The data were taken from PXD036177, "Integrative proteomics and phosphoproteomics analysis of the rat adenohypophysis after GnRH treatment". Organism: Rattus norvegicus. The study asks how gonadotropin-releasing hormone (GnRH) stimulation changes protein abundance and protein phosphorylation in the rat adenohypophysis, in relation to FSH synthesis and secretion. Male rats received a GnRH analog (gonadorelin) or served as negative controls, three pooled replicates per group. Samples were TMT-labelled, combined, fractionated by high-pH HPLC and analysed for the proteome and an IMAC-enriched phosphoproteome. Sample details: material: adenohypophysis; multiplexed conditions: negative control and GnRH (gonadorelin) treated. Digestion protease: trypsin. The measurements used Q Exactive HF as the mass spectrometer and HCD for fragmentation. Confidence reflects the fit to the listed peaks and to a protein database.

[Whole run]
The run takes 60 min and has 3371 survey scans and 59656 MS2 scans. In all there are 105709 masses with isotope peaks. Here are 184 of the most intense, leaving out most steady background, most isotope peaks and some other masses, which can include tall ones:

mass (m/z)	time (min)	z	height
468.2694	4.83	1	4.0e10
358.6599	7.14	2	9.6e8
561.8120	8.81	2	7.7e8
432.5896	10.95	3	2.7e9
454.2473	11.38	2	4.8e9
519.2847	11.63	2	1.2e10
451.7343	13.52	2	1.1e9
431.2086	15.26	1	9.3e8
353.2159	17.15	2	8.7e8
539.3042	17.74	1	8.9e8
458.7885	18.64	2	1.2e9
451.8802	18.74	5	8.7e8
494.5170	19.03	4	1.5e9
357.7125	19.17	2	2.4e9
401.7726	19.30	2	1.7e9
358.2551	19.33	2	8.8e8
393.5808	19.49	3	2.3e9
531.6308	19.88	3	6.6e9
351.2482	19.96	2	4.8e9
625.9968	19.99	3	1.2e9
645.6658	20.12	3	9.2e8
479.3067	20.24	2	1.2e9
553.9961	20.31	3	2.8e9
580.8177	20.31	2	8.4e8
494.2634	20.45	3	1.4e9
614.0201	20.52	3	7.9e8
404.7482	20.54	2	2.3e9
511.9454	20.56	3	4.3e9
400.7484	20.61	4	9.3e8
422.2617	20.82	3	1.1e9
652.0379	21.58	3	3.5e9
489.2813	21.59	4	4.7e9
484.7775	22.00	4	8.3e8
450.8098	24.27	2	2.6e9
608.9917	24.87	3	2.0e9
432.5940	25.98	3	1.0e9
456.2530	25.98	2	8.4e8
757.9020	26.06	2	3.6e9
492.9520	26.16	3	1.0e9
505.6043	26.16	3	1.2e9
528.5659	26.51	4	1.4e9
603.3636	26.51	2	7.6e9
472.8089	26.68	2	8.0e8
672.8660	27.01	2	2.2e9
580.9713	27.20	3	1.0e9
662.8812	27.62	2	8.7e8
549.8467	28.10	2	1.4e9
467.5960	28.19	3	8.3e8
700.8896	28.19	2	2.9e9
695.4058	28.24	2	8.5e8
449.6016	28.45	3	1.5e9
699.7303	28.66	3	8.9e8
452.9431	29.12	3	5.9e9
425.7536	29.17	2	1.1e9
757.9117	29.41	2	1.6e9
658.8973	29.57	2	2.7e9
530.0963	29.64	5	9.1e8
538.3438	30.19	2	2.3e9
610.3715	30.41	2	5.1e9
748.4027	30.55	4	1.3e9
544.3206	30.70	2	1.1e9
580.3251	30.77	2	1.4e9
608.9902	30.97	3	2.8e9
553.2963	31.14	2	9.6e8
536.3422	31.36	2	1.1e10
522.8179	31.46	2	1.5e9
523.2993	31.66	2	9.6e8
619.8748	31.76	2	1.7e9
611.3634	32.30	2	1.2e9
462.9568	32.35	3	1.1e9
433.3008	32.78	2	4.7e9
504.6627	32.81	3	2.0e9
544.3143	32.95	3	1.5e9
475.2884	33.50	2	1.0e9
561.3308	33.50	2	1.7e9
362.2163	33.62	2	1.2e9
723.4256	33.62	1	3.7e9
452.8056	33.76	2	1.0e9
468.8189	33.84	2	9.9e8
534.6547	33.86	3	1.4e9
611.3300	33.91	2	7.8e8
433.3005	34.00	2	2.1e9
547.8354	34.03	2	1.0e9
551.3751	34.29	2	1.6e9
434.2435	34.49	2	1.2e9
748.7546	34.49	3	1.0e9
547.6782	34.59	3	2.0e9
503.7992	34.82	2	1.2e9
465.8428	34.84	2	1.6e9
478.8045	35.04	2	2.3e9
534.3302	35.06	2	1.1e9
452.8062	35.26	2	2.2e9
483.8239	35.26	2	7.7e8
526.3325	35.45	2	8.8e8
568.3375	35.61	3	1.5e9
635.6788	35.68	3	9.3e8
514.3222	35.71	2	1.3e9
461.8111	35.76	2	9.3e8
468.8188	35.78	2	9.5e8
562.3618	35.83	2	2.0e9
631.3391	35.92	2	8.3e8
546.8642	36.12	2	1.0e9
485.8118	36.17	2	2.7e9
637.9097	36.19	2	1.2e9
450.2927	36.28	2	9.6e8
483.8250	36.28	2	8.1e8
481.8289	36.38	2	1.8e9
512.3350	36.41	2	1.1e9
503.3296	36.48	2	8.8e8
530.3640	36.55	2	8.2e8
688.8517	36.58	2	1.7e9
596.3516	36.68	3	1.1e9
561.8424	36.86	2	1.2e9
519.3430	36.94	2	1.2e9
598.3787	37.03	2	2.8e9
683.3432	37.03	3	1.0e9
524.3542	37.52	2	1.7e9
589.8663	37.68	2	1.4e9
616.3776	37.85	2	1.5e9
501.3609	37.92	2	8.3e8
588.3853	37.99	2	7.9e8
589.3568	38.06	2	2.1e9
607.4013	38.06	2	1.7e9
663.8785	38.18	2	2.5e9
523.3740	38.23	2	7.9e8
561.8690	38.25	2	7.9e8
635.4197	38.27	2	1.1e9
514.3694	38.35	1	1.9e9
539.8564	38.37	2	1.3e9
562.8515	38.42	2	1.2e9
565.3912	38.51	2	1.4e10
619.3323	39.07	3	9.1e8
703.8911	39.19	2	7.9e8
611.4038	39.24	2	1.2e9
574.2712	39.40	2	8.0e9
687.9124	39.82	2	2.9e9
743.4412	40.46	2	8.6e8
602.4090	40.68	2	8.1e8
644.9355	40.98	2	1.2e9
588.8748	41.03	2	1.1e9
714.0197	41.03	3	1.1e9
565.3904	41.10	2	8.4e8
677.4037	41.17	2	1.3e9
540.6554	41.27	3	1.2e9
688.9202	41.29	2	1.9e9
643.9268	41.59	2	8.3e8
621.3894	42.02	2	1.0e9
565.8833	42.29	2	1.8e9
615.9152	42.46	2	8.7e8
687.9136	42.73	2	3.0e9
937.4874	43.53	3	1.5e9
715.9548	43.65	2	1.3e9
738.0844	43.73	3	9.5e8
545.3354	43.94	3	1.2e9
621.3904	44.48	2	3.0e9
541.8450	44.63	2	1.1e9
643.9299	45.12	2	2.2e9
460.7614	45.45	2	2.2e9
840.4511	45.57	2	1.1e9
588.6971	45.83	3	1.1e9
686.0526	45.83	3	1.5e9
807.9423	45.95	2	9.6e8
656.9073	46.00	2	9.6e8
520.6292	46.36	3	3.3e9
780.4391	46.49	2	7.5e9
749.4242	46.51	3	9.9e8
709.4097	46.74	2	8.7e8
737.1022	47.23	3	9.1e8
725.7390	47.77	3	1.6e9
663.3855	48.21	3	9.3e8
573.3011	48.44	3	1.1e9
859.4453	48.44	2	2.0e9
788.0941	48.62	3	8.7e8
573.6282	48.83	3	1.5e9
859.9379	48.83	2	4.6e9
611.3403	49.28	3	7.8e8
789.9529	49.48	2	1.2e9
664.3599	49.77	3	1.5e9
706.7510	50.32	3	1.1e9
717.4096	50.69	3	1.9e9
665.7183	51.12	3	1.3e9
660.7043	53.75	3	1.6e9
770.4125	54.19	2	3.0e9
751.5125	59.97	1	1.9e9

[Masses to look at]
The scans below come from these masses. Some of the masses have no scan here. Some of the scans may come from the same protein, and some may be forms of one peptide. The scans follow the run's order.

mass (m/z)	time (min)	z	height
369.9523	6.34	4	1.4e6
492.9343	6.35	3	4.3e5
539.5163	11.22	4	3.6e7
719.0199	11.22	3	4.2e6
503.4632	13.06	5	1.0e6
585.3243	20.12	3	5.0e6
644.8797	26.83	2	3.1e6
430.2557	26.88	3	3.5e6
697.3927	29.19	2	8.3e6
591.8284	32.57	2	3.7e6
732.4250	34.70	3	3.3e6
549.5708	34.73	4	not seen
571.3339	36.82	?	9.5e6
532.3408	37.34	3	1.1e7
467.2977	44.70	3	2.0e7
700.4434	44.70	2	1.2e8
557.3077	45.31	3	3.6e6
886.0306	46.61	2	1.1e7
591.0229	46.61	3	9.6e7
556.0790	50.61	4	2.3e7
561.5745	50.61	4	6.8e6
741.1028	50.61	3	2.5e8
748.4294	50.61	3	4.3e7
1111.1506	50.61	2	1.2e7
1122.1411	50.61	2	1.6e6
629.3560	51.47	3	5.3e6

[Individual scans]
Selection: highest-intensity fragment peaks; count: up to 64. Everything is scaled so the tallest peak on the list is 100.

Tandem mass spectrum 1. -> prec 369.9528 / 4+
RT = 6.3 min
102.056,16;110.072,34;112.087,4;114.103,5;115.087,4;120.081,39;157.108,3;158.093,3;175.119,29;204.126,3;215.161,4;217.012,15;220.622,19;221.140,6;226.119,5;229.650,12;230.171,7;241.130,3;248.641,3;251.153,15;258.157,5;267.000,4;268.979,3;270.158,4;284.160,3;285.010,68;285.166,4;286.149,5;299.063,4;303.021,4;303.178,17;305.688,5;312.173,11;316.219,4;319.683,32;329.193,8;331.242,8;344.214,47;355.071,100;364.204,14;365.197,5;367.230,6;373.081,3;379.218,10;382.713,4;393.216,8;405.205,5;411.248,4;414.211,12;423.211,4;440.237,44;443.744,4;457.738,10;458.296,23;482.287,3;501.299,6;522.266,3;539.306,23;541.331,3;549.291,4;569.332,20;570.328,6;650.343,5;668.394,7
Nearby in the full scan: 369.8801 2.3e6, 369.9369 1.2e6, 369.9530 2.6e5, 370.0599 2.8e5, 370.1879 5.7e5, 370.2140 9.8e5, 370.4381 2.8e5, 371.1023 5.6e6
Candidate peptides:
1) (+229.16)-SATHNSPAAVHR | strong
Source protein: Protein cordon-bleu (Cobl, D3ZUI5)
Peak annotations:
- 110.072: H immonium
- 112.087: R-NH3 immonium
- 157.108: y1-H2O
- 158.093: y1-NH3
- 175.119: y1
- 230.171: tag ion
- 312.173: y2
- 405.205: b6-H2O²⁺
- 411.248: y3
- 414.211: b6²⁺
- 482.287: y4

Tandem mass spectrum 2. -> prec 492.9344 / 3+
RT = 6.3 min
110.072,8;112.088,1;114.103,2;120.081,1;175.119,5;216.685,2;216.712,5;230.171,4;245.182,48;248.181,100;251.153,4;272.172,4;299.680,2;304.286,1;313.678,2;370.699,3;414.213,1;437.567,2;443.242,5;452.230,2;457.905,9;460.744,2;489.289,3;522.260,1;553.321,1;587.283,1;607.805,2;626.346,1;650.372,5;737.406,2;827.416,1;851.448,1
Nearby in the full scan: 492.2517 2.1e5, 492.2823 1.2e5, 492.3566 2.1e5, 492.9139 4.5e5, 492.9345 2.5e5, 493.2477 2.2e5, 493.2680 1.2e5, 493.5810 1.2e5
Candidate peptides:
1) (+229.16)-SATHNSPAAVHR | strong
Source protein: Protein cordon-bleu (Cobl, D3ZUI5)
Peak annotations:
- 110.072: H immonium
- 112.088: R-NH3 immonium
- 175.119: y1
- 230.171: tag ion
- 313.678: b4²⁺
- 370.699: b5²⁺
- 414.213: b6²⁺
- 489.289: b3
- 553.321: y5
- 626.346: b4
- 650.372: y6
- 737.406: y7
- 827.416: b6
- 851.448: y8

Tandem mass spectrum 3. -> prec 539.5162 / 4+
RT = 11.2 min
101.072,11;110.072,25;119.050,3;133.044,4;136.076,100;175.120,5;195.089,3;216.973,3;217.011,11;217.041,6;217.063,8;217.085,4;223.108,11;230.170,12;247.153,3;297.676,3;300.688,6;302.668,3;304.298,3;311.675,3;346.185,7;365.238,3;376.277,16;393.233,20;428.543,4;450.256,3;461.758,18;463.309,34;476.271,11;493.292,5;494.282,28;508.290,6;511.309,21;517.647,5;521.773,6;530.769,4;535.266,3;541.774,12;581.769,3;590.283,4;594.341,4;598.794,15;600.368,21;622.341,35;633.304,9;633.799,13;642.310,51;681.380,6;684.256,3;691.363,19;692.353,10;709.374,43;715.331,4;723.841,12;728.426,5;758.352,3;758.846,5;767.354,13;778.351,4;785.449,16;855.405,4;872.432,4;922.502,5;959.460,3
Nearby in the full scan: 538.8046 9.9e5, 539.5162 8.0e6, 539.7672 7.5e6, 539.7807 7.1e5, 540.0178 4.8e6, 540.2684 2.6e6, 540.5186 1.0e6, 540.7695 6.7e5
Candidate peptides:
1) (+229.16)-YTQSYSNC(+57.02)HGQHSK(+229.16) | very strong
Source protein: Alpha-1-macroglobulin (A1m, Q63041)
Peak annotations:
- 101.072: Q immonium
- 110.072: H immonium
- 133.044: C(cam) immonium
- 136.076: Y immonium
- 195.089: internal HG
- 230.170: tag ion
- 300.688: y3²⁺
- 365.238: a1
- 376.277: y1
- 393.233: b1
- 428.543: y9³⁺
- 461.758: y6²⁺
- 463.309: y2
- 476.271: b2-H2O
- 494.282: b2
- 541.774: y7²⁺
- 590.283: y8-NH3²⁺
- 594.341: a3
- 598.794: y8²⁺
- 600.368: y3
- 622.341: b3
- 633.304: y9-H2O²⁺
- 633.799: y9-NH3²⁺
- 642.310: y9²⁺
- 681.380: a4
- 691.363: b4-H2O
- 692.353: b4-NH3
- 709.374: b4
- 715.331: y10-NH3²⁺
- 723.841: y10²⁺
- 728.426: y4
- 758.352: y11-H2O²⁺
- 758.846: y11-NH3²⁺
- 767.354: y11²⁺
- 778.351: b11²⁺
- 785.449: y5
- 855.405: b5-NH3
- 872.432: b5
- 922.502: y6
- 959.460: b6

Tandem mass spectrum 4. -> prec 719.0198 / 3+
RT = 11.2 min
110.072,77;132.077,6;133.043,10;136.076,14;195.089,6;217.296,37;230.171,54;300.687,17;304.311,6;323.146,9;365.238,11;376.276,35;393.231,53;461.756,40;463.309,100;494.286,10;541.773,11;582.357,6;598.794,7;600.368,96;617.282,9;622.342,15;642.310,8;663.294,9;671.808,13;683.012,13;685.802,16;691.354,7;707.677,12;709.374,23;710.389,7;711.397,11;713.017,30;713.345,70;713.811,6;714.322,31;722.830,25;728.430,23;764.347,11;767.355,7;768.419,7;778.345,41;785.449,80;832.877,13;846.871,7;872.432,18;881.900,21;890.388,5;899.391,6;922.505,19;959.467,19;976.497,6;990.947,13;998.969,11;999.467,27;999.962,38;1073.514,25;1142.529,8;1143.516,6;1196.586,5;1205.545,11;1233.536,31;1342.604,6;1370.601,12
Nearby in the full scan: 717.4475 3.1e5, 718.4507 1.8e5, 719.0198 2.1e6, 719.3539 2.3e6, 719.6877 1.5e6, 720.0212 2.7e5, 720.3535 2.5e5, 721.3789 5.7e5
Same neutral mass as scan 3, in a different charge state and at about the same time. The peaks in common include that scan's y4, y5, y6, y6²⁺, y7²⁺, y8²⁺, y9²⁺ and y11²⁺.
Candidate peptides:
1) (+229.16)-YTQSYSNC(+57.02)HGQHSK(+229.16) | very strong
Source protein: Alpha-1-macroglobulin (A1m, Q63041)
Peak annotations:
- 110.072: H immonium
- 133.043: C(cam) immonium
- 136.076: Y immonium
- 195.089: internal HG
- 230.171: tag ion
- 300.687: y3²⁺
- 323.146: internal HGQ
- 365.238: a1
- 376.276: y1
- 393.231: b1
- 461.756: y6²⁺
- 463.309: y2
- 494.286: b2
- 541.773: y7²⁺
- 582.357: y3-H2O
- 598.794: y8²⁺
- 600.368: y3
- 622.342: b3
- 642.310: y9²⁺
- 685.802: b9²⁺
- 691.354: b4-H2O
- 709.374: b4
- 711.397: y4-NH3
- 713.017: p-H2O³⁺
- 713.345: p-NH3³⁺
- 714.322: b10²⁺
- 728.430: y4
- 767.355: y11²⁺
- 768.419: y5-NH3
- 778.345: b11²⁺
- 785.449: y5
- 846.871: b12²⁺
- 872.432: b5
- 881.900: y13²⁺
- 890.388: b13²⁺
- 922.505: y6
- 959.467: b6
- 1073.514: b7
- 1196.586: y8
- 1205.545: a8
- 1233.536: b8
- 1342.604: a9
- 1370.601: b9

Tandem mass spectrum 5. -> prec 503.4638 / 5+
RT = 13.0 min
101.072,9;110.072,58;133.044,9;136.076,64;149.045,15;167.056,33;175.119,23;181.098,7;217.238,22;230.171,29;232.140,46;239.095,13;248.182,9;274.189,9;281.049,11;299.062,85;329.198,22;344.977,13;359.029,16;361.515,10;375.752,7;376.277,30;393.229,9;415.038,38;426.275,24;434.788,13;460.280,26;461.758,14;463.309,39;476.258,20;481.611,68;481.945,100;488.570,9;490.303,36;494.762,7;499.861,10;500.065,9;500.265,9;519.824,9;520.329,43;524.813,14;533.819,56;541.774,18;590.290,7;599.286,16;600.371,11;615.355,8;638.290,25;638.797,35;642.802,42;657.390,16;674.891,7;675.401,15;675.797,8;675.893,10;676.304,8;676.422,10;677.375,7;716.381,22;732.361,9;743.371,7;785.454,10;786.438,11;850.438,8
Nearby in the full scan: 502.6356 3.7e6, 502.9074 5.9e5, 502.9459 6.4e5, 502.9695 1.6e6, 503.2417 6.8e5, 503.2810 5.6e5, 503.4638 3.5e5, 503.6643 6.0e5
Relative to scan 4, this peptide measures about 358.25 Da heavier. The peaks in common include scan 4's y1, y2, y3, y5, y6²⁺ and y7²⁺.
Candidate peptides:
1) (+229.16)-K(+229.16)YTQSYSN(+0.98)C(+57.02)HGQHSK(+229.16) | strong
Source protein: Alpha-1-macroglobulin (A1m, Q63041)
Peak annotations:
- 101.072: Q immonium
- 110.072: H immonium
- 133.044: C(cam) immonium
- 136.076: Y immonium
- 230.171: tag ion
- 361.515: y7³⁺
- 375.752: b2²⁺
- 376.277: y1
- 393.229: y5²⁺
- 426.275: b3²⁺
- 461.758: y6²⁺
- 463.309: y2
- 490.303: b4²⁺
- 499.861: p-H2O⁵⁺
- 500.065: p-H2O⁵⁺ iso1
- 500.265: p-H2O⁵⁺ iso2
- 524.813: b5-H2O²⁺
- 533.819: b5²⁺
- 541.774: y7²⁺
- 599.286: y8²⁺
- 600.371: y3
- 615.355: b6²⁺
- 642.802: y9²⁺
- 716.381: b8²⁺
- 785.454: y5

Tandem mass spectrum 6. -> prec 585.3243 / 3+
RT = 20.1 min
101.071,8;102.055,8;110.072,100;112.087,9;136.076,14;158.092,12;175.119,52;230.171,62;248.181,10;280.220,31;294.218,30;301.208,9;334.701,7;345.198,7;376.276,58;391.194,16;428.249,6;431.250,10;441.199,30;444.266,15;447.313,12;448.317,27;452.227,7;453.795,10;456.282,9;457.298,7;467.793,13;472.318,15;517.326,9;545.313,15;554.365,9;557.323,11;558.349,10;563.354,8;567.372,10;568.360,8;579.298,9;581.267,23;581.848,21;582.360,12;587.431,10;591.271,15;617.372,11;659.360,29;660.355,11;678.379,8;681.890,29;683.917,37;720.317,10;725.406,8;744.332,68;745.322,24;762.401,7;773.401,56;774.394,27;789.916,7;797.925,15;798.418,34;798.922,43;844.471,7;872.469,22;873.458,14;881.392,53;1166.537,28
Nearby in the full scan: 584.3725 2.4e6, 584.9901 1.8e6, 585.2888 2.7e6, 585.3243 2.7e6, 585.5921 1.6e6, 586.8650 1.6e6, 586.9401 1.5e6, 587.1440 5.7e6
Candidate peptides:
1) (+229.16)-K(+229.16)PSYVEAESER via the M+1 peak | very strong
Source protein: Protein cordon-bleu (Cobl, D3ZUI5)
Peak annotations:
- 102.055: E immonium
- 112.087: R-NH3 immonium
- 136.076: Y immonium
- 158.092: y1-NH3
- 175.119: y1
- 230.171: tag ion
- 294.218: b1²⁺
- 391.194: y3
- 467.793: b4²⁺
- 517.326: b5²⁺
- 581.848: b6²⁺
- 587.431: b1
- 591.271: y5
- 617.372: b7²⁺
- 681.890: b8²⁺
- 720.317: y6
- 725.406: b9²⁺
- 789.916: b10²⁺
- 1166.537: y10

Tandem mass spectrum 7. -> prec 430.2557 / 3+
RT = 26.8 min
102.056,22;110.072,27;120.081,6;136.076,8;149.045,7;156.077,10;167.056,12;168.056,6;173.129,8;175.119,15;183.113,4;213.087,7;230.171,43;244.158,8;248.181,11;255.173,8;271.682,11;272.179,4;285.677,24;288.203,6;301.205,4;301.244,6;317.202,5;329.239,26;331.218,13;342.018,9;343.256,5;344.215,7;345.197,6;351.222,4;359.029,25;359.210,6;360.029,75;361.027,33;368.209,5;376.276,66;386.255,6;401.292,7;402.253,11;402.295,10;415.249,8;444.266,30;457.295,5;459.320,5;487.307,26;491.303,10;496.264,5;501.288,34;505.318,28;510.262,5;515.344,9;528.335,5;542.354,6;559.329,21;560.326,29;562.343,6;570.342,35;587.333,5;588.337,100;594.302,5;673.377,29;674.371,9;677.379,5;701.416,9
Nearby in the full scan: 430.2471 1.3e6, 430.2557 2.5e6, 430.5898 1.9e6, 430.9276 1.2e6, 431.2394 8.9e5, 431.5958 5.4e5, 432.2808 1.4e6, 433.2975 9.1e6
Candidate peptides:
1) (+229.16)-ATLPDADK(+229.16) | strong
Source protein: Alpha-actinin-1 (Actn1, Q9Z1P2)
Peak annotations:
- 230.171: tag ion
- 301.205: b1
- 376.276: y1
- 402.253: b2
- 491.303: y2
- 515.344: b3
- 562.343: y3
- 677.379: y4

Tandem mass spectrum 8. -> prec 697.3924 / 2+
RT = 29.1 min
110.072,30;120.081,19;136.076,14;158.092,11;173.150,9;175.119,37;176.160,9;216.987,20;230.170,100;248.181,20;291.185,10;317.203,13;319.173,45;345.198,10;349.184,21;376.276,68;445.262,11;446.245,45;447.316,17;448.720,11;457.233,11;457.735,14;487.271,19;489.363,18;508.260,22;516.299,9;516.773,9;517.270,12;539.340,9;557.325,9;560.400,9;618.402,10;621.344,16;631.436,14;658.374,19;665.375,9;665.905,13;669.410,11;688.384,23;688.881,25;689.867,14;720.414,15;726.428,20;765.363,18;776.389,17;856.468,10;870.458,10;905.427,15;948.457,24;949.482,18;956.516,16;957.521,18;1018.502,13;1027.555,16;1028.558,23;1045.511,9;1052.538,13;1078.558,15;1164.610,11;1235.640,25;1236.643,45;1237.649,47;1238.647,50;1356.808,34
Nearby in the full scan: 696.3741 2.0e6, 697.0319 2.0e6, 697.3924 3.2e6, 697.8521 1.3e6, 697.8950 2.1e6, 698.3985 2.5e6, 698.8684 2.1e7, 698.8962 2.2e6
Candidate peptides:
1) (+229.16)-SQAMEELK(+229.16) | very strong
Source protein: RNA polymerase-associated protein RTF1 homolog (Rtf1, A0A8I6AGX2)
Peak annotations:
- 230.170: tag ion
- 317.203: b1
- 376.276: y1
- 445.262: b2
- 489.363: y2
- 516.299: b3
- 618.402: y3
- 688.384: p-H2O²⁺
- 688.881: p-NH3²⁺
- 776.389: b5
- 905.427: b6
- 1018.502: b7

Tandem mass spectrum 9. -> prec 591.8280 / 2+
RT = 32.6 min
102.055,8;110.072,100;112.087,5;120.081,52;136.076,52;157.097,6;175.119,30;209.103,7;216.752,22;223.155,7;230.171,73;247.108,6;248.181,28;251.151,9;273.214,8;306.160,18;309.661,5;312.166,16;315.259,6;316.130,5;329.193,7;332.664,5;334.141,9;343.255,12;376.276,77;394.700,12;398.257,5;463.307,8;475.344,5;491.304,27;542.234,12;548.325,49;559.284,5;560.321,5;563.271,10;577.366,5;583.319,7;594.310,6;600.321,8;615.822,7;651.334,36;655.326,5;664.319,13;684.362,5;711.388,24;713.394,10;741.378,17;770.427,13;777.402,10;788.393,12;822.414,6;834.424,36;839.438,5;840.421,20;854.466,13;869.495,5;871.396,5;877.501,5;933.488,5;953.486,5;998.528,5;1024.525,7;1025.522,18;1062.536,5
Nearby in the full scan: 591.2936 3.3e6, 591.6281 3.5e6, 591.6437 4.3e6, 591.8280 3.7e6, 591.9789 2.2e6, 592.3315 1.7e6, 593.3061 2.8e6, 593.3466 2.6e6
Candidate peptides:
1) (+229.16)-NSYFLPGR | very strong
Source protein: Protein cordon-bleu (Cobl, D3ZUI5)
Peak annotations:
- 112.087: R-NH3 immonium
- 120.081: F immonium
- 136.076: Y immonium
- 175.119: y1
- 230.171: tag ion
- 312.166: y3-NH3
- 329.193: y3
- 583.319: p-NH3²⁺
- 594.310: b3
- 741.378: b4
- 822.414: y7-NH3
- 839.438: y7
- 854.466: b5
Looks chimeric with: (+229.16)-AM(+15.99)DTLGVEYGDK(+229.16) [z=3] - y1 376.276, y2 491.304, y3 548.325, b3 563.271, b4 664.319, y4 711.388, b5 777.402, b6 834.424, b7 933.488, b8 1062.536

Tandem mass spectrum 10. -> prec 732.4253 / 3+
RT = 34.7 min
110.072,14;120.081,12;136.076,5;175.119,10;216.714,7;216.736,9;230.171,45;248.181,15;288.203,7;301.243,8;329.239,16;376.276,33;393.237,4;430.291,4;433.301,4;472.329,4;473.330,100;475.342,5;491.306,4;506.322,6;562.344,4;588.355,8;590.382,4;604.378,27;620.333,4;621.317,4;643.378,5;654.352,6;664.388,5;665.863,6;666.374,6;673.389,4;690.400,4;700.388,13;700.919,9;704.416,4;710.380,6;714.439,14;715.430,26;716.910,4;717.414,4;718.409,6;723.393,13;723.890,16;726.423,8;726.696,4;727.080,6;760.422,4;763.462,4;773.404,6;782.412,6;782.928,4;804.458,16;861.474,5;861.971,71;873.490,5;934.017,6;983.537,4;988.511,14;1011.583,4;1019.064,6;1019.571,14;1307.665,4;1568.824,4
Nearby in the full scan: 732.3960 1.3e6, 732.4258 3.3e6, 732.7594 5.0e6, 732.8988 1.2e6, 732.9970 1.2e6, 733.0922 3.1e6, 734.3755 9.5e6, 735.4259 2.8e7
Candidate peptides:
1) (+229.16)-VTSFVSK(+229.16)PSTDDPK(+229.16) | very strong
Source protein: Protein cordon-bleu (Cobl, D3ZUI5)
Peak annotations:
- 120.081: F immonium
- 230.171: tag ion
- 301.243: a1
- 329.239: b1
- 376.276: y1
- 430.291: b2
- 473.330: y2
- 588.355: y3
- 604.378: b7²⁺
- 664.388: b4
- 673.389: y8²⁺
- 716.910: y9²⁺
- 717.414: y9²⁺ iso1
- 726.423: p-H2O³⁺
- 763.462: b5
- 804.458: b11²⁺
- 861.971: b12²⁺
- 934.017: y13²⁺
- 988.511: y7

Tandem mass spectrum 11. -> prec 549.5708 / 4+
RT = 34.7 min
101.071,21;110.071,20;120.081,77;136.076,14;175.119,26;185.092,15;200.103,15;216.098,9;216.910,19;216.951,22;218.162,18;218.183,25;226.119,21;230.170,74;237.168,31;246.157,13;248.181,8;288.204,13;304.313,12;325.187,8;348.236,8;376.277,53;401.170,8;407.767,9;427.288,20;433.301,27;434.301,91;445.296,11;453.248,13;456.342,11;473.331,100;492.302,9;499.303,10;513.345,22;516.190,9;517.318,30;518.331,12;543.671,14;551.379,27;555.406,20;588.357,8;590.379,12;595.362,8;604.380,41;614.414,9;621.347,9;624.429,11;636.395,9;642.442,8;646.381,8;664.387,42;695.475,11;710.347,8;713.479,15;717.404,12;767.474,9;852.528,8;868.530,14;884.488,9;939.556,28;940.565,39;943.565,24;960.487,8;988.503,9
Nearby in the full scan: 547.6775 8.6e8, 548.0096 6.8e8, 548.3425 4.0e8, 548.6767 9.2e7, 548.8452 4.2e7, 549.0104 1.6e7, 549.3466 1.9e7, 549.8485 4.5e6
Same neutral mass as scan 10, at another charge and at about the same time. The peaks in common include that scan's b4, b7²⁺, y1, y2 and y3.
Candidate peptides:
1) (+229.16)-VTSFVSK(+229.16)PSTDDPK(+229.16) | strong
Source protein: Protein cordon-bleu (Cobl, D3ZUI5)
Peak annotations:
- 120.081: F immonium
- 230.170: tag ion
- 237.168: y2²⁺
- 376.277: y1
- 401.170: internal PSTD
- 473.331: y2
- 499.303: b3-H2O
- 517.318: b3
- 588.357: y3
- 604.380: b7²⁺
- 636.395: a4
- 646.381: b4-H2O
- 664.387: b4

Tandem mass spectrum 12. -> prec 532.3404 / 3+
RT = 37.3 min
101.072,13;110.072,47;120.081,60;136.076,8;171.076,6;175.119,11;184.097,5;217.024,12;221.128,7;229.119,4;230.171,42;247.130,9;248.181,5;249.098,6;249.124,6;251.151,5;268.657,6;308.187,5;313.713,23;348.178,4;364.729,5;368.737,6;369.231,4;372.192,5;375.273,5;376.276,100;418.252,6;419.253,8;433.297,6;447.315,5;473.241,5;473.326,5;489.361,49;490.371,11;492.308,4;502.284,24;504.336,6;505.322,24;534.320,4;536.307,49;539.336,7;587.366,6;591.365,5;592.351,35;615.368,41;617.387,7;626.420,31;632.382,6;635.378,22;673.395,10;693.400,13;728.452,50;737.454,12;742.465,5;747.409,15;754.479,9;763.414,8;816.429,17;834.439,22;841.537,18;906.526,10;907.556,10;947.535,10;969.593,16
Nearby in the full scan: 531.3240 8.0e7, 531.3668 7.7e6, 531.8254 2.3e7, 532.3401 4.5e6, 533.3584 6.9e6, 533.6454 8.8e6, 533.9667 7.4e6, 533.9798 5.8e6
Candidate peptides:
1) (+229.16)-GNTLLLQHLK(+229.16) | very strong
Source protein: E2 ubiquitin-conjugating enzyme (Ube2q1, F7FI50)
Peak annotations:
- 101.072: Q immonium
- 110.072: H immonium
- 230.171: tag ion
- 251.151: internal HL
- 313.713: y3²⁺
- 369.231: y4-NH3²⁺
- 376.276: y1
- 489.361: y2
- 502.284: b3
- 615.368: b4
- 626.420: y3
- 728.452: b5
- 737.454: y4-NH3
- 754.479: y4
- 841.537: b6
- 969.593: b7

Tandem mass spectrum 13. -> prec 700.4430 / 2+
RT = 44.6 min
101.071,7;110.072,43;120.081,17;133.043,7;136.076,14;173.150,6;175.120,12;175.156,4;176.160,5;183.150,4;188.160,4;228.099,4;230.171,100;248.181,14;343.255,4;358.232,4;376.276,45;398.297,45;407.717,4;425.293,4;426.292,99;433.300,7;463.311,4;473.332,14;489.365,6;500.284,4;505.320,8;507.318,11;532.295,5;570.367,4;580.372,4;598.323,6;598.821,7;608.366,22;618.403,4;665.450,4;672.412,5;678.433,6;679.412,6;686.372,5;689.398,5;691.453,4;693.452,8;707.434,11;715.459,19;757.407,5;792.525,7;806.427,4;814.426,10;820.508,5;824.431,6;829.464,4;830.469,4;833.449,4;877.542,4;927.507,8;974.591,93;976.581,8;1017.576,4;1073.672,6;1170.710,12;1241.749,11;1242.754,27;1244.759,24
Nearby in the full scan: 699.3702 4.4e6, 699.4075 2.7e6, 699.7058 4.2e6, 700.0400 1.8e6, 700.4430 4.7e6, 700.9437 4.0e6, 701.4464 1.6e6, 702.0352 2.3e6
Candidate peptides:
1) (+229.16)-PVPGLVTMK(+229.16) | very strong
Source protein: Alpha-1-macroglobulin (A1m, Q63041)
Peak annotations:
- 230.171: tag ion
- 376.276: y1
- 398.297: a2
- 426.292: b2
- 507.318: y2
- 580.372: b4
- 608.366: y3
- 693.452: b5
- 707.434: y4
- 792.525: b6
- 820.508: y5
- 877.542: y6
- 974.591: y7
- 1073.672: y8

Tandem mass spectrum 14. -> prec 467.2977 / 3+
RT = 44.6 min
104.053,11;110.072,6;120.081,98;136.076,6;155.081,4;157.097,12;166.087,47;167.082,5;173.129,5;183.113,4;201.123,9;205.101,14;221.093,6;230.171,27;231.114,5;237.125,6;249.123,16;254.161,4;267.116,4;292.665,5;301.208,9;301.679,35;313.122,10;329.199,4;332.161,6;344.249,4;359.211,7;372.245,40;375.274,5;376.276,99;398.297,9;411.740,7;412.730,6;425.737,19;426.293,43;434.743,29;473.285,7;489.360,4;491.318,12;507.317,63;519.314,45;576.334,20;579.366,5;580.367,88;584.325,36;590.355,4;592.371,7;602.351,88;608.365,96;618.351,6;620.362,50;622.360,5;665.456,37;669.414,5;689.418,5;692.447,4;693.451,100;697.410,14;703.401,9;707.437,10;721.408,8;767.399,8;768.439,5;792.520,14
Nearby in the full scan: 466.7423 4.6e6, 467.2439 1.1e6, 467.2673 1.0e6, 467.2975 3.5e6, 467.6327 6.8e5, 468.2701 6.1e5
The same neutral mass as scan 13, in a different charge state and at about the same time. Shared peaks include that scan's b2, b4, b5, b6, y1, y2, y3 and y4.
Candidate peptides:
1) (+229.16)-PVPGLVTMK(+229.16) | very strong
Source protein: Alpha-1-macroglobulin (A1m, Q63041)
Peak annotations:
- 104.053: M immonium
- 230.171: tag ion
- 254.161: y2²⁺
- 376.276: y1
- 398.297: a2
- 426.293: b2
- 507.317: y2
- 580.367: b4
- 590.355: y3-H2O
- 608.365: y3
- 665.456: a5
- 689.418: y4-H2O
- 693.451: b5
- 707.437: y4
- 792.520: b6

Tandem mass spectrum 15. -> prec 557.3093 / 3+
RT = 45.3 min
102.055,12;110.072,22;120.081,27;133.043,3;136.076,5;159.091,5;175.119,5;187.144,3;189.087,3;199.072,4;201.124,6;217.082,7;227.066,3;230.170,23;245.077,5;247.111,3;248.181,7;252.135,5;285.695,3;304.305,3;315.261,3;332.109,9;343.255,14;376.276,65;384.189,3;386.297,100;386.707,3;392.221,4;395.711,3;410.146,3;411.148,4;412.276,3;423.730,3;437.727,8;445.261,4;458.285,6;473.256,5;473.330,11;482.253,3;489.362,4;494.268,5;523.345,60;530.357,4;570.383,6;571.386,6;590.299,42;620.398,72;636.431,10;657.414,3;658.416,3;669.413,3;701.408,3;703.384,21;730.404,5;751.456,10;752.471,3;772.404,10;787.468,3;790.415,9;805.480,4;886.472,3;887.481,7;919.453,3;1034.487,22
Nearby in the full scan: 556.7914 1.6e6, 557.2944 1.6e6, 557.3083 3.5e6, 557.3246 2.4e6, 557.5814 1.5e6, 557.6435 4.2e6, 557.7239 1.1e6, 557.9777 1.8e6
Candidate peptides:
1) (+229.16)-SASDLSEDLFK(+229.16) | very strong
Source protein: RNA polymerase-associated protein RTF1 homolog (Rtf1, A0A8I6AGX2)
Peak annotations:
- 102.055: E immonium
- 120.081: F immonium
- 230.170: tag ion
- 332.109: internal SED
- 376.276: y1
- 523.345: y2
- 590.299: b4
- 636.431: y3
- 703.384: b5
- 751.456: y4
- 772.404: b6-H2O
- 790.415: b6
- 919.453: b7
- 1034.487: b8

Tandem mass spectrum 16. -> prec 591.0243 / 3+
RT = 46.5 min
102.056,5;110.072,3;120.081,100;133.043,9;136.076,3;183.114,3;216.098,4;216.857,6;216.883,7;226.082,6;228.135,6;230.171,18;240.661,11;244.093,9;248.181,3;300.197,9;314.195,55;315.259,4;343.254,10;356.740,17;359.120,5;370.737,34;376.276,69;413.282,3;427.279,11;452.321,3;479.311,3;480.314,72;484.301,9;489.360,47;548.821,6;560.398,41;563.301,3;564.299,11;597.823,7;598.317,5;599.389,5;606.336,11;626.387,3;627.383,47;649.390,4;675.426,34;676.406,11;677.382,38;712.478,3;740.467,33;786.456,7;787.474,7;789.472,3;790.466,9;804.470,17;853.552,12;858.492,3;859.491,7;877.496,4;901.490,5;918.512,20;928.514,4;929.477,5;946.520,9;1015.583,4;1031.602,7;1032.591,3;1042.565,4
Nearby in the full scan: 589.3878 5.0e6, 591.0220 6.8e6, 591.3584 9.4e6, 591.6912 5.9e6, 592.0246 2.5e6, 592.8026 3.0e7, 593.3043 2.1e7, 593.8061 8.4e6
Candidate peptides:
1) (+229.16)-IHFLLNEDALK(+229.16) | very strong
Source protein: Alpha-1-macroglobulin (A1m, Q63041)
Peak annotations:
- 102.056: E immonium
- 110.072: H immonium
- 120.081: F immonium
- 216.098: internal NE-CO
- 226.082: internal NE-H2O
- 228.135: internal LN
- 230.171: tag ion
- 240.661: b2²⁺
- 244.093: internal NE
- 314.195: b3²⁺
- 315.259: a1
- 343.254: b1
- 359.120: internal NED
- 370.737: b4²⁺
- 376.276: y1
- 427.279: b5²⁺
- 452.321: a2
- 480.314: b2
- 484.301: b6²⁺
- 489.360: y2
- 548.821: b7²⁺
- 560.398: y3
- 597.823: b8-NH3²⁺
- 599.389: a3
- 606.336: b8²⁺
- 627.383: b3
- 675.426: y4
- 740.467: b4
- 786.456: y5-H2O
- 804.470: y5
- 853.552: b5
- 901.490: y6-NH3
- 918.512: y6
- 1031.602: y7

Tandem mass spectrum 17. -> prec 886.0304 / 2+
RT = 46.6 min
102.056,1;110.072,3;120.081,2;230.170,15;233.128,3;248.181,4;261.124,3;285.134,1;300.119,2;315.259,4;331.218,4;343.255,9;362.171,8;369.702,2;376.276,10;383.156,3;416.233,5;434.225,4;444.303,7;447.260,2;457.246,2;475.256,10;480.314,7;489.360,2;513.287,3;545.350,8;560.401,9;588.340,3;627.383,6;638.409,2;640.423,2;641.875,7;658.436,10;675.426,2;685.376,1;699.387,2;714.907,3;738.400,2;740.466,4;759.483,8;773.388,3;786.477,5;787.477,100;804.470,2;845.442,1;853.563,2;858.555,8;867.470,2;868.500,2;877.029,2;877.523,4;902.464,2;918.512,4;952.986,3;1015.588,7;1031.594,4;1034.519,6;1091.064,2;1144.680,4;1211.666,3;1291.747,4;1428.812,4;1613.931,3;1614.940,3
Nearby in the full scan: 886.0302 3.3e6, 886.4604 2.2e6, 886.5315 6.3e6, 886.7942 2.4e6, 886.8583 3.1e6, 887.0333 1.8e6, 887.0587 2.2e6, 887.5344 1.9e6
Same neutral mass as scan 16, in a different charge state and at about the same time. Shared peaks include scan 16's b4, y1, y2, y3, y4, y5, y6 and y7.
Candidate peptides:
1) (+229.16)-IHFLLNEDALK(+229.16) | very strong
Source protein: Alpha-1-macroglobulin (A1m, Q63041)
Peak annotations:
- 102.056: E immonium
- 110.072: H immonium
- 120.081: F immonium
- 230.170: tag ion
- 315.259: a1
- 343.255: b1
- 376.276: y1
- 480.314: b2
- 489.360: y2
- 560.401: y3
- 627.383: b3
- 675.426: y4
- 714.907: y10²⁺
- 740.466: b4
- 804.470: y5
- 877.029: p-H2O²⁺
- 877.523: p-NH3²⁺
- 918.512: y6
- 1031.594: y7
- 1144.680: y8
- 1211.666: b8
- 1291.747: y9
- 1428.812: y10

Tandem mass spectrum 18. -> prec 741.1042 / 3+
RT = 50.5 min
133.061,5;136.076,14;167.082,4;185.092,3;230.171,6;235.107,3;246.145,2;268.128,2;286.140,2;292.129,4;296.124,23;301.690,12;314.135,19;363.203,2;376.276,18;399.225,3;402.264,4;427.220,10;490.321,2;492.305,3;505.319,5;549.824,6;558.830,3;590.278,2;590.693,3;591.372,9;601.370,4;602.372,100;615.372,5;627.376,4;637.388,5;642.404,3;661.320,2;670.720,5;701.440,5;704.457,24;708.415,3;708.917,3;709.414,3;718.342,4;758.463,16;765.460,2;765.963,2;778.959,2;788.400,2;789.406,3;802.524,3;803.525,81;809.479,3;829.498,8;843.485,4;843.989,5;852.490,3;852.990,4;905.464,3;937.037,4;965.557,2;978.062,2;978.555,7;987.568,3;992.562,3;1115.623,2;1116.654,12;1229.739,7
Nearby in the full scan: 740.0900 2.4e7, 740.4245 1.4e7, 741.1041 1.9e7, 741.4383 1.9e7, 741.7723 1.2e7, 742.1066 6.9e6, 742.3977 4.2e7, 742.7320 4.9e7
Candidate peptides:
1) (+229.16)-YVVLVPSELYAGVPEK(+229.16) | very strong
Source protein: Alpha-1-macroglobulin (A1m, Q63041)
Peak annotations:
- 136.076: Y immonium
- 167.082: internal PS-H2O
- 185.092: internal PS
- 230.171: tag ion
- 235.107: internal YA
- 292.129: internal YAG
- 296.124: internal PSE-H2O
- 301.690: y3²⁺
- 314.135: internal PSE
- 376.276: y1
- 427.220: internal PSEL
- 492.305: b2
- 505.319: y2
- 591.372: b3
- 602.372: y3
- 661.320: internal PSELYA
- 701.440: y4
- 704.457: b4
- 758.463: y5
- 803.525: b5
- 829.498: y6
- 992.562: y7
- 1116.654: b8
- 1229.739: b9

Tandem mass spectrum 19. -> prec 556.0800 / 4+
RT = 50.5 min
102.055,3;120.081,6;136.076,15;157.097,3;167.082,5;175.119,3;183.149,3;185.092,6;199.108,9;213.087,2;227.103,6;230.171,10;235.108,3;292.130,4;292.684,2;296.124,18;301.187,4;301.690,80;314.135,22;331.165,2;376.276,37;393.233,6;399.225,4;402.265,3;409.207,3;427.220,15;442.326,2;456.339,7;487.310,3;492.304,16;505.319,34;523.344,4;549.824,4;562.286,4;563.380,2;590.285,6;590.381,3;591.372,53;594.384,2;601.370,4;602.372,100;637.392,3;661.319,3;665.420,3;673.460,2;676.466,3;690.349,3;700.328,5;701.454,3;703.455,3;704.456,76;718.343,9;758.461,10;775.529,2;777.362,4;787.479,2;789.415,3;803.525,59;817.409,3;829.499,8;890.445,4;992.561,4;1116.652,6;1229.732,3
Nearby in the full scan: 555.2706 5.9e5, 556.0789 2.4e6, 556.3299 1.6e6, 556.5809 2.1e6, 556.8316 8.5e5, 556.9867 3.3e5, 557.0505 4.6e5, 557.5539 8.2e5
The same neutral mass as scan 18, in a different charge state and at about the same time. Recurring here: scan 18's b9, y1, y2, y3, y3²⁺, y5, y6 and y7.
Candidate peptides:
1) (+229.16)-YVVLVPSELYAGVPEK(+229.16) | very strong
Source protein: Alpha-1-macroglobulin (A1m, Q63041)
Peak annotations:
- 102.055: E immonium
- 136.076: Y immonium
- 157.097: internal GV
- 167.082: internal PS-H2O
- 185.092: internal PS
- 199.108: internal PE-CO
- 227.103: internal PE
- 230.171: tag ion
- 235.108: internal YA
- 292.130: internal YAG
- 292.684: y3-H2O²⁺
- 296.124: internal PSE-H2O
- 301.690: y3²⁺
- 314.135: internal PSE
- 376.276: y1
- 393.233: b1
- 427.220: internal PSEL
- 487.310: y2-H2O
- 492.304: b2
- 505.319: y2
- 563.380: a3
- 590.285: internal PSELY
- 591.372: b3
- 602.372: y3
- 661.319: internal PSELYA
- 704.456: b4
- 758.461: y5
- 775.529: a5
- 803.525: b5
- 829.499: y6
- 992.561: y7
- 1116.652: b8
- 1229.732: b9

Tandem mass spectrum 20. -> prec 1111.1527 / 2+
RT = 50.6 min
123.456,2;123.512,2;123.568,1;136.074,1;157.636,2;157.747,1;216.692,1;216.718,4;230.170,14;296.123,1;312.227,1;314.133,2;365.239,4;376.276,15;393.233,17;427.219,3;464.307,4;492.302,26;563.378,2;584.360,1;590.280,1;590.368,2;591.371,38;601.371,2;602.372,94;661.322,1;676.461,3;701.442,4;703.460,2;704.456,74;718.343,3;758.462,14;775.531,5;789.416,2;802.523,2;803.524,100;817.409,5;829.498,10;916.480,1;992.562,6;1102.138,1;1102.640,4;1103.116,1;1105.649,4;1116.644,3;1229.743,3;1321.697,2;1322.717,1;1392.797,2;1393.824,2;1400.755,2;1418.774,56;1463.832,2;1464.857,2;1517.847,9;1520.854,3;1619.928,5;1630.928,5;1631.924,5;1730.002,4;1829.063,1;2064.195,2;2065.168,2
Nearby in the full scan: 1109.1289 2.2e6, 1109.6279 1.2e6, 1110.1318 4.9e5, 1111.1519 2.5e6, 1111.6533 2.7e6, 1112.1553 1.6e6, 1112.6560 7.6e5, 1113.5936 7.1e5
Same neutral mass as scan 19, in a different charge state and at about the same time. The peaks in common include that scan's b5, b8, b9, y1, y3, y5, y6 and y7.
Candidate peptides:
1) (+229.16)-YVVLVPSELYAGVPEK(+229.16) | very strong
Source protein: Alpha-1-macroglobulin (A1m, Q63041)
Peak annotations:
- 136.074: Y immonium
- 230.170: tag ion
- 296.123: internal PSE-H2O
- 312.227: internal VVL
- 314.133: internal PSE
- 365.239: a1
- 376.276: y1
- 393.233: b1
- 427.219: internal PSEL
- 464.307: a2
- 492.302: b2
- 563.378: a3
- 584.360: y3-H2O
- 590.280: internal PSELY
- 591.371: b3
- 602.372: y3
- 661.322: internal PSELYA
- 676.461: a4
- 701.442: y4
- 704.456: b4
- 758.462: y5
- 775.531: a5
- 803.524: b5
- 829.498: y6
- 992.562: y7
- 1102.138: p-H2O²⁺
- 1102.640: p-NH3²⁺
- 1105.649: y8
- 1116.644: b8
- 1229.743: b9
- 1392.797: b10
- 1400.755: y11-H2O
- 1418.774: y11
- 1463.832: b11
- 1517.847: y12
- 1520.854: b12
- 1619.928: b13
- 1630.928: y13
- 1631.924: y13 iso1
- 1730.002: y14
- 1829.063: y15

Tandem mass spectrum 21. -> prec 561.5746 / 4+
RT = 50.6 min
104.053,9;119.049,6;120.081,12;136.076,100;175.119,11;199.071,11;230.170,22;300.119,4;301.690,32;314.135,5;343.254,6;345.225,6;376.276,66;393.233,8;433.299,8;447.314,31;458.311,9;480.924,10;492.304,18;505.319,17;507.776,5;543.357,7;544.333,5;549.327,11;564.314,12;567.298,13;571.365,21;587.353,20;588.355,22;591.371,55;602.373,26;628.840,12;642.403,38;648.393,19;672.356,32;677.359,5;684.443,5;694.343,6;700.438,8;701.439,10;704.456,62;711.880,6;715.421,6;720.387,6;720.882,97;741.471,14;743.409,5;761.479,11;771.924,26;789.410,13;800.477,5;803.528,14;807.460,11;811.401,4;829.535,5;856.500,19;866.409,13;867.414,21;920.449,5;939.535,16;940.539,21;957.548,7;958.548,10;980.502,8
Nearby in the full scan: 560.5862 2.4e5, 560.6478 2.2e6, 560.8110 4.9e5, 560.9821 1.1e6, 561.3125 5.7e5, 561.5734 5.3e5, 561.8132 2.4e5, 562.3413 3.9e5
Candidate peptides: no reliable match

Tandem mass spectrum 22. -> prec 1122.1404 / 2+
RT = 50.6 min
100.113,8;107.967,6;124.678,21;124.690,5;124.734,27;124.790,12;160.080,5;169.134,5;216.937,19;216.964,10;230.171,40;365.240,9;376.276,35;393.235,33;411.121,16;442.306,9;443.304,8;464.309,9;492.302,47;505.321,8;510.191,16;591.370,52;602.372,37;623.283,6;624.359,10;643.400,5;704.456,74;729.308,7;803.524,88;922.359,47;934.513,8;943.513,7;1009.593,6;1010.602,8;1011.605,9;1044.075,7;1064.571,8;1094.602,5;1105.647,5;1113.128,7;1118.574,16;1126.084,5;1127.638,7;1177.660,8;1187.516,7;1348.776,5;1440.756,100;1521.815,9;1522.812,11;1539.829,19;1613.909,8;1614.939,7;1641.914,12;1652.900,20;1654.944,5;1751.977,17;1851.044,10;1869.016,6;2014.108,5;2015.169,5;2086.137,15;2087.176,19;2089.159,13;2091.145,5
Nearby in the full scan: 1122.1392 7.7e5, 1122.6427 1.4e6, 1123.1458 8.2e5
Compared with scan 19, this peptide measures about 21.98 Da heavier. The peaks in common include that scan's b1, b2, b3, b4, b5, y1, y2 and y3.
Candidate peptides:
1) (+229.16)-YVVLVPSELYAGVPEK(+229.16), carrying a sodium ion in place of a proton (+21.982 Da) at an undetermined site | strong
Source protein: Alpha-1-macroglobulin (A1m, Q63041)
Peak annotations:
- 230.171: tag ion
- 365.240: a1
- 376.276: y1
- 393.235: b1
- 464.309: a2
- 492.302: b2
- 505.321: y2
- 591.370: b3
- 602.372: y3
- 704.456: b4
- 803.524: b5
- 1105.647: y8
- 1113.128: p-H2O²⁺
- 1440.756: y11
- 1521.815: y12-H2O
- 1522.812: y12-NH3
- 1539.829: y12
- 1613.909: a13
- 1641.914: b13
- 1652.900: y13
- 1751.977: y14
- 1851.044: y15

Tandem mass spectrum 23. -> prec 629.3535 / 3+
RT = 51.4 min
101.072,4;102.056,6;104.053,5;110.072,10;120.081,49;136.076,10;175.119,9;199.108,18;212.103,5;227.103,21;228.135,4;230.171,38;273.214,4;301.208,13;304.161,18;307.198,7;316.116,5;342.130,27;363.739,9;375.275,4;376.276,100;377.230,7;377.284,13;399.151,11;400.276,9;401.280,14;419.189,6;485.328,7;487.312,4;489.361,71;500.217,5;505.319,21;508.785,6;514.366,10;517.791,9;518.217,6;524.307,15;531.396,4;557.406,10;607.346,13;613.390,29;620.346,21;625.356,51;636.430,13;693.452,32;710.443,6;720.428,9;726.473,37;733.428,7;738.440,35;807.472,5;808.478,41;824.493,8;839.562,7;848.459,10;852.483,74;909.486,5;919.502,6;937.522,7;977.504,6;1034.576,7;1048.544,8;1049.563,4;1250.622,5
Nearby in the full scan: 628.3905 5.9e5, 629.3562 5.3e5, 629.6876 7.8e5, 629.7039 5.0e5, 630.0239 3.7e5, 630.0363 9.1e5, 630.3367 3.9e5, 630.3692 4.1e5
Candidate peptides:
1) (+229.16)-FFTINPEDGFIK(+229.16) | very strong
Source protein: Cadherin 11 (Cdh11, F1MAH6)
Peak annotations:
- 102.056: E immonium
- 120.081: F immonium
- 199.108: internal PE-CO
- 212.103: internal NP
- 227.103: internal PE
- 228.135: internal IN
- 230.171: tag ion
- 342.130: internal PED
- 376.276: y1
- 399.151: internal PEDG
- 489.361: y2
- 508.785: y7-H2O²⁺
- 517.791: y7²⁺
- 524.307: b2
- 607.346: b3-H2O
- 625.356: b3
- 636.430: y3
- 693.452: y4
- 710.443: a4
- 720.428: b4-H2O
- 738.440: b4
- 808.478: y5
- 824.493: a5
- 852.483: b5
- 919.502: y6-H2O
- 937.522: y6
- 1034.576: y7
- 1250.622: b9

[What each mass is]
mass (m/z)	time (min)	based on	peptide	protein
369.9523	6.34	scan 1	(+229.16)-SATHNSPAAVHR	Cobl
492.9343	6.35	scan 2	(+229.16)-SATHNSPAAVHR	Cobl
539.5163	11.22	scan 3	(+229.16)-YTQSYSNC(+57.02)HGQHSK(+229.16)	A1m
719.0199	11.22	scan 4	(+229.16)-YTQSYSNC(+57.02)HGQHSK(+229.16)	A1m
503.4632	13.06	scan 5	(+229.16)-K(+229.16)YTQSYSN(+0.98)C(+57.02)HGQHSK(+229.16)	A1m
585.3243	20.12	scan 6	(+229.16)-K(+229.16)PSYVEAESER via the M+1 peak	Cobl
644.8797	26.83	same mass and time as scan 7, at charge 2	(+229.16)-ATLPDADK(+229.16)	Actn1
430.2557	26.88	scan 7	(+229.16)-ATLPDADK(+229.16)	Actn1
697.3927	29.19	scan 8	(+229.16)-SQAMEELK(+229.16)	Rtf1
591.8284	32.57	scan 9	(+229.16)-NSYFLPGR	Cobl
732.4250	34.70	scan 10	(+229.16)-VTSFVSK(+229.16)PSTDDPK(+229.16)	Cobl
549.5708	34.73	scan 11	(+229.16)-VTSFVSK(+229.16)PSTDDPK(+229.16)	Cobl
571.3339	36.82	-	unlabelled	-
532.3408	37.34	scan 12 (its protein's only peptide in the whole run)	(+229.16)-GNTLLLQHLK(+229.16)	Ube2q1 (rests on one peptide)
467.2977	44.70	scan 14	(+229.16)-PVPGLVTMK(+229.16)	A1m
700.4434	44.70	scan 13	(+229.16)-PVPGLVTMK(+229.16)	A1m
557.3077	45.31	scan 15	(+229.16)-SASDLSEDLFK(+229.16)	Rtf1
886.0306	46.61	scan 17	(+229.16)-IHFLLNEDALK(+229.16)	A1m
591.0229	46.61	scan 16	(+229.16)-IHFLLNEDALK(+229.16)	A1m
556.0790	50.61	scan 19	(+229.16)-YVVLVPSELYAGVPEK(+229.16)	A1m
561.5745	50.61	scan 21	unlabelled	-
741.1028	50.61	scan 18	(+229.16)-YVVLVPSELYAGVPEK(+229.16)	A1m
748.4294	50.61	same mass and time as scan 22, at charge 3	(+229.16)-YVVLVPSELYAGVPEK(+229.16) with a sodium ion in place of a proton (+21.982 Da) (unlocalised)	A1m
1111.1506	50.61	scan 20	(+229.16)-YVVLVPSELYAGVPEK(+229.16)	A1m
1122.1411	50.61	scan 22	(+229.16)-YVVLVPSELYAGVPEK(+229.16) + a sodium ion in place of a proton (+21.982 Da) (site open)	A1m
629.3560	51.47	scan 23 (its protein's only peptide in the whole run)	(+229.16)-FFTINPEDGFIK(+229.16)	Cdh11 (rests on one peptide)

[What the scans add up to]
- Scans 1, 2, 6, 9, 10 and 11: 4 peptides of Protein cordon-bleu (Cobl, D3ZUI5). These scans cover residues 504-517, 833-852 and 1012-1022 of its 1133 residues.
- Scans 3, 4, 5, 13, 14, 16, 17, 18, 19, 20 and 22: 5 peptides of Alpha-1-macroglobulin (A1m, Q63041). These scans cover residues 31-46, 257-265, 269-283 and 477-487 of its 1500 residues.
- Scans 8 and 15: 2 peptides of RNA polymerase-associated protein RTF1 homolog (Rtf1, A0A8I6AGX2). These scans cover residues 284-291 and 655-665 of its 715 residues.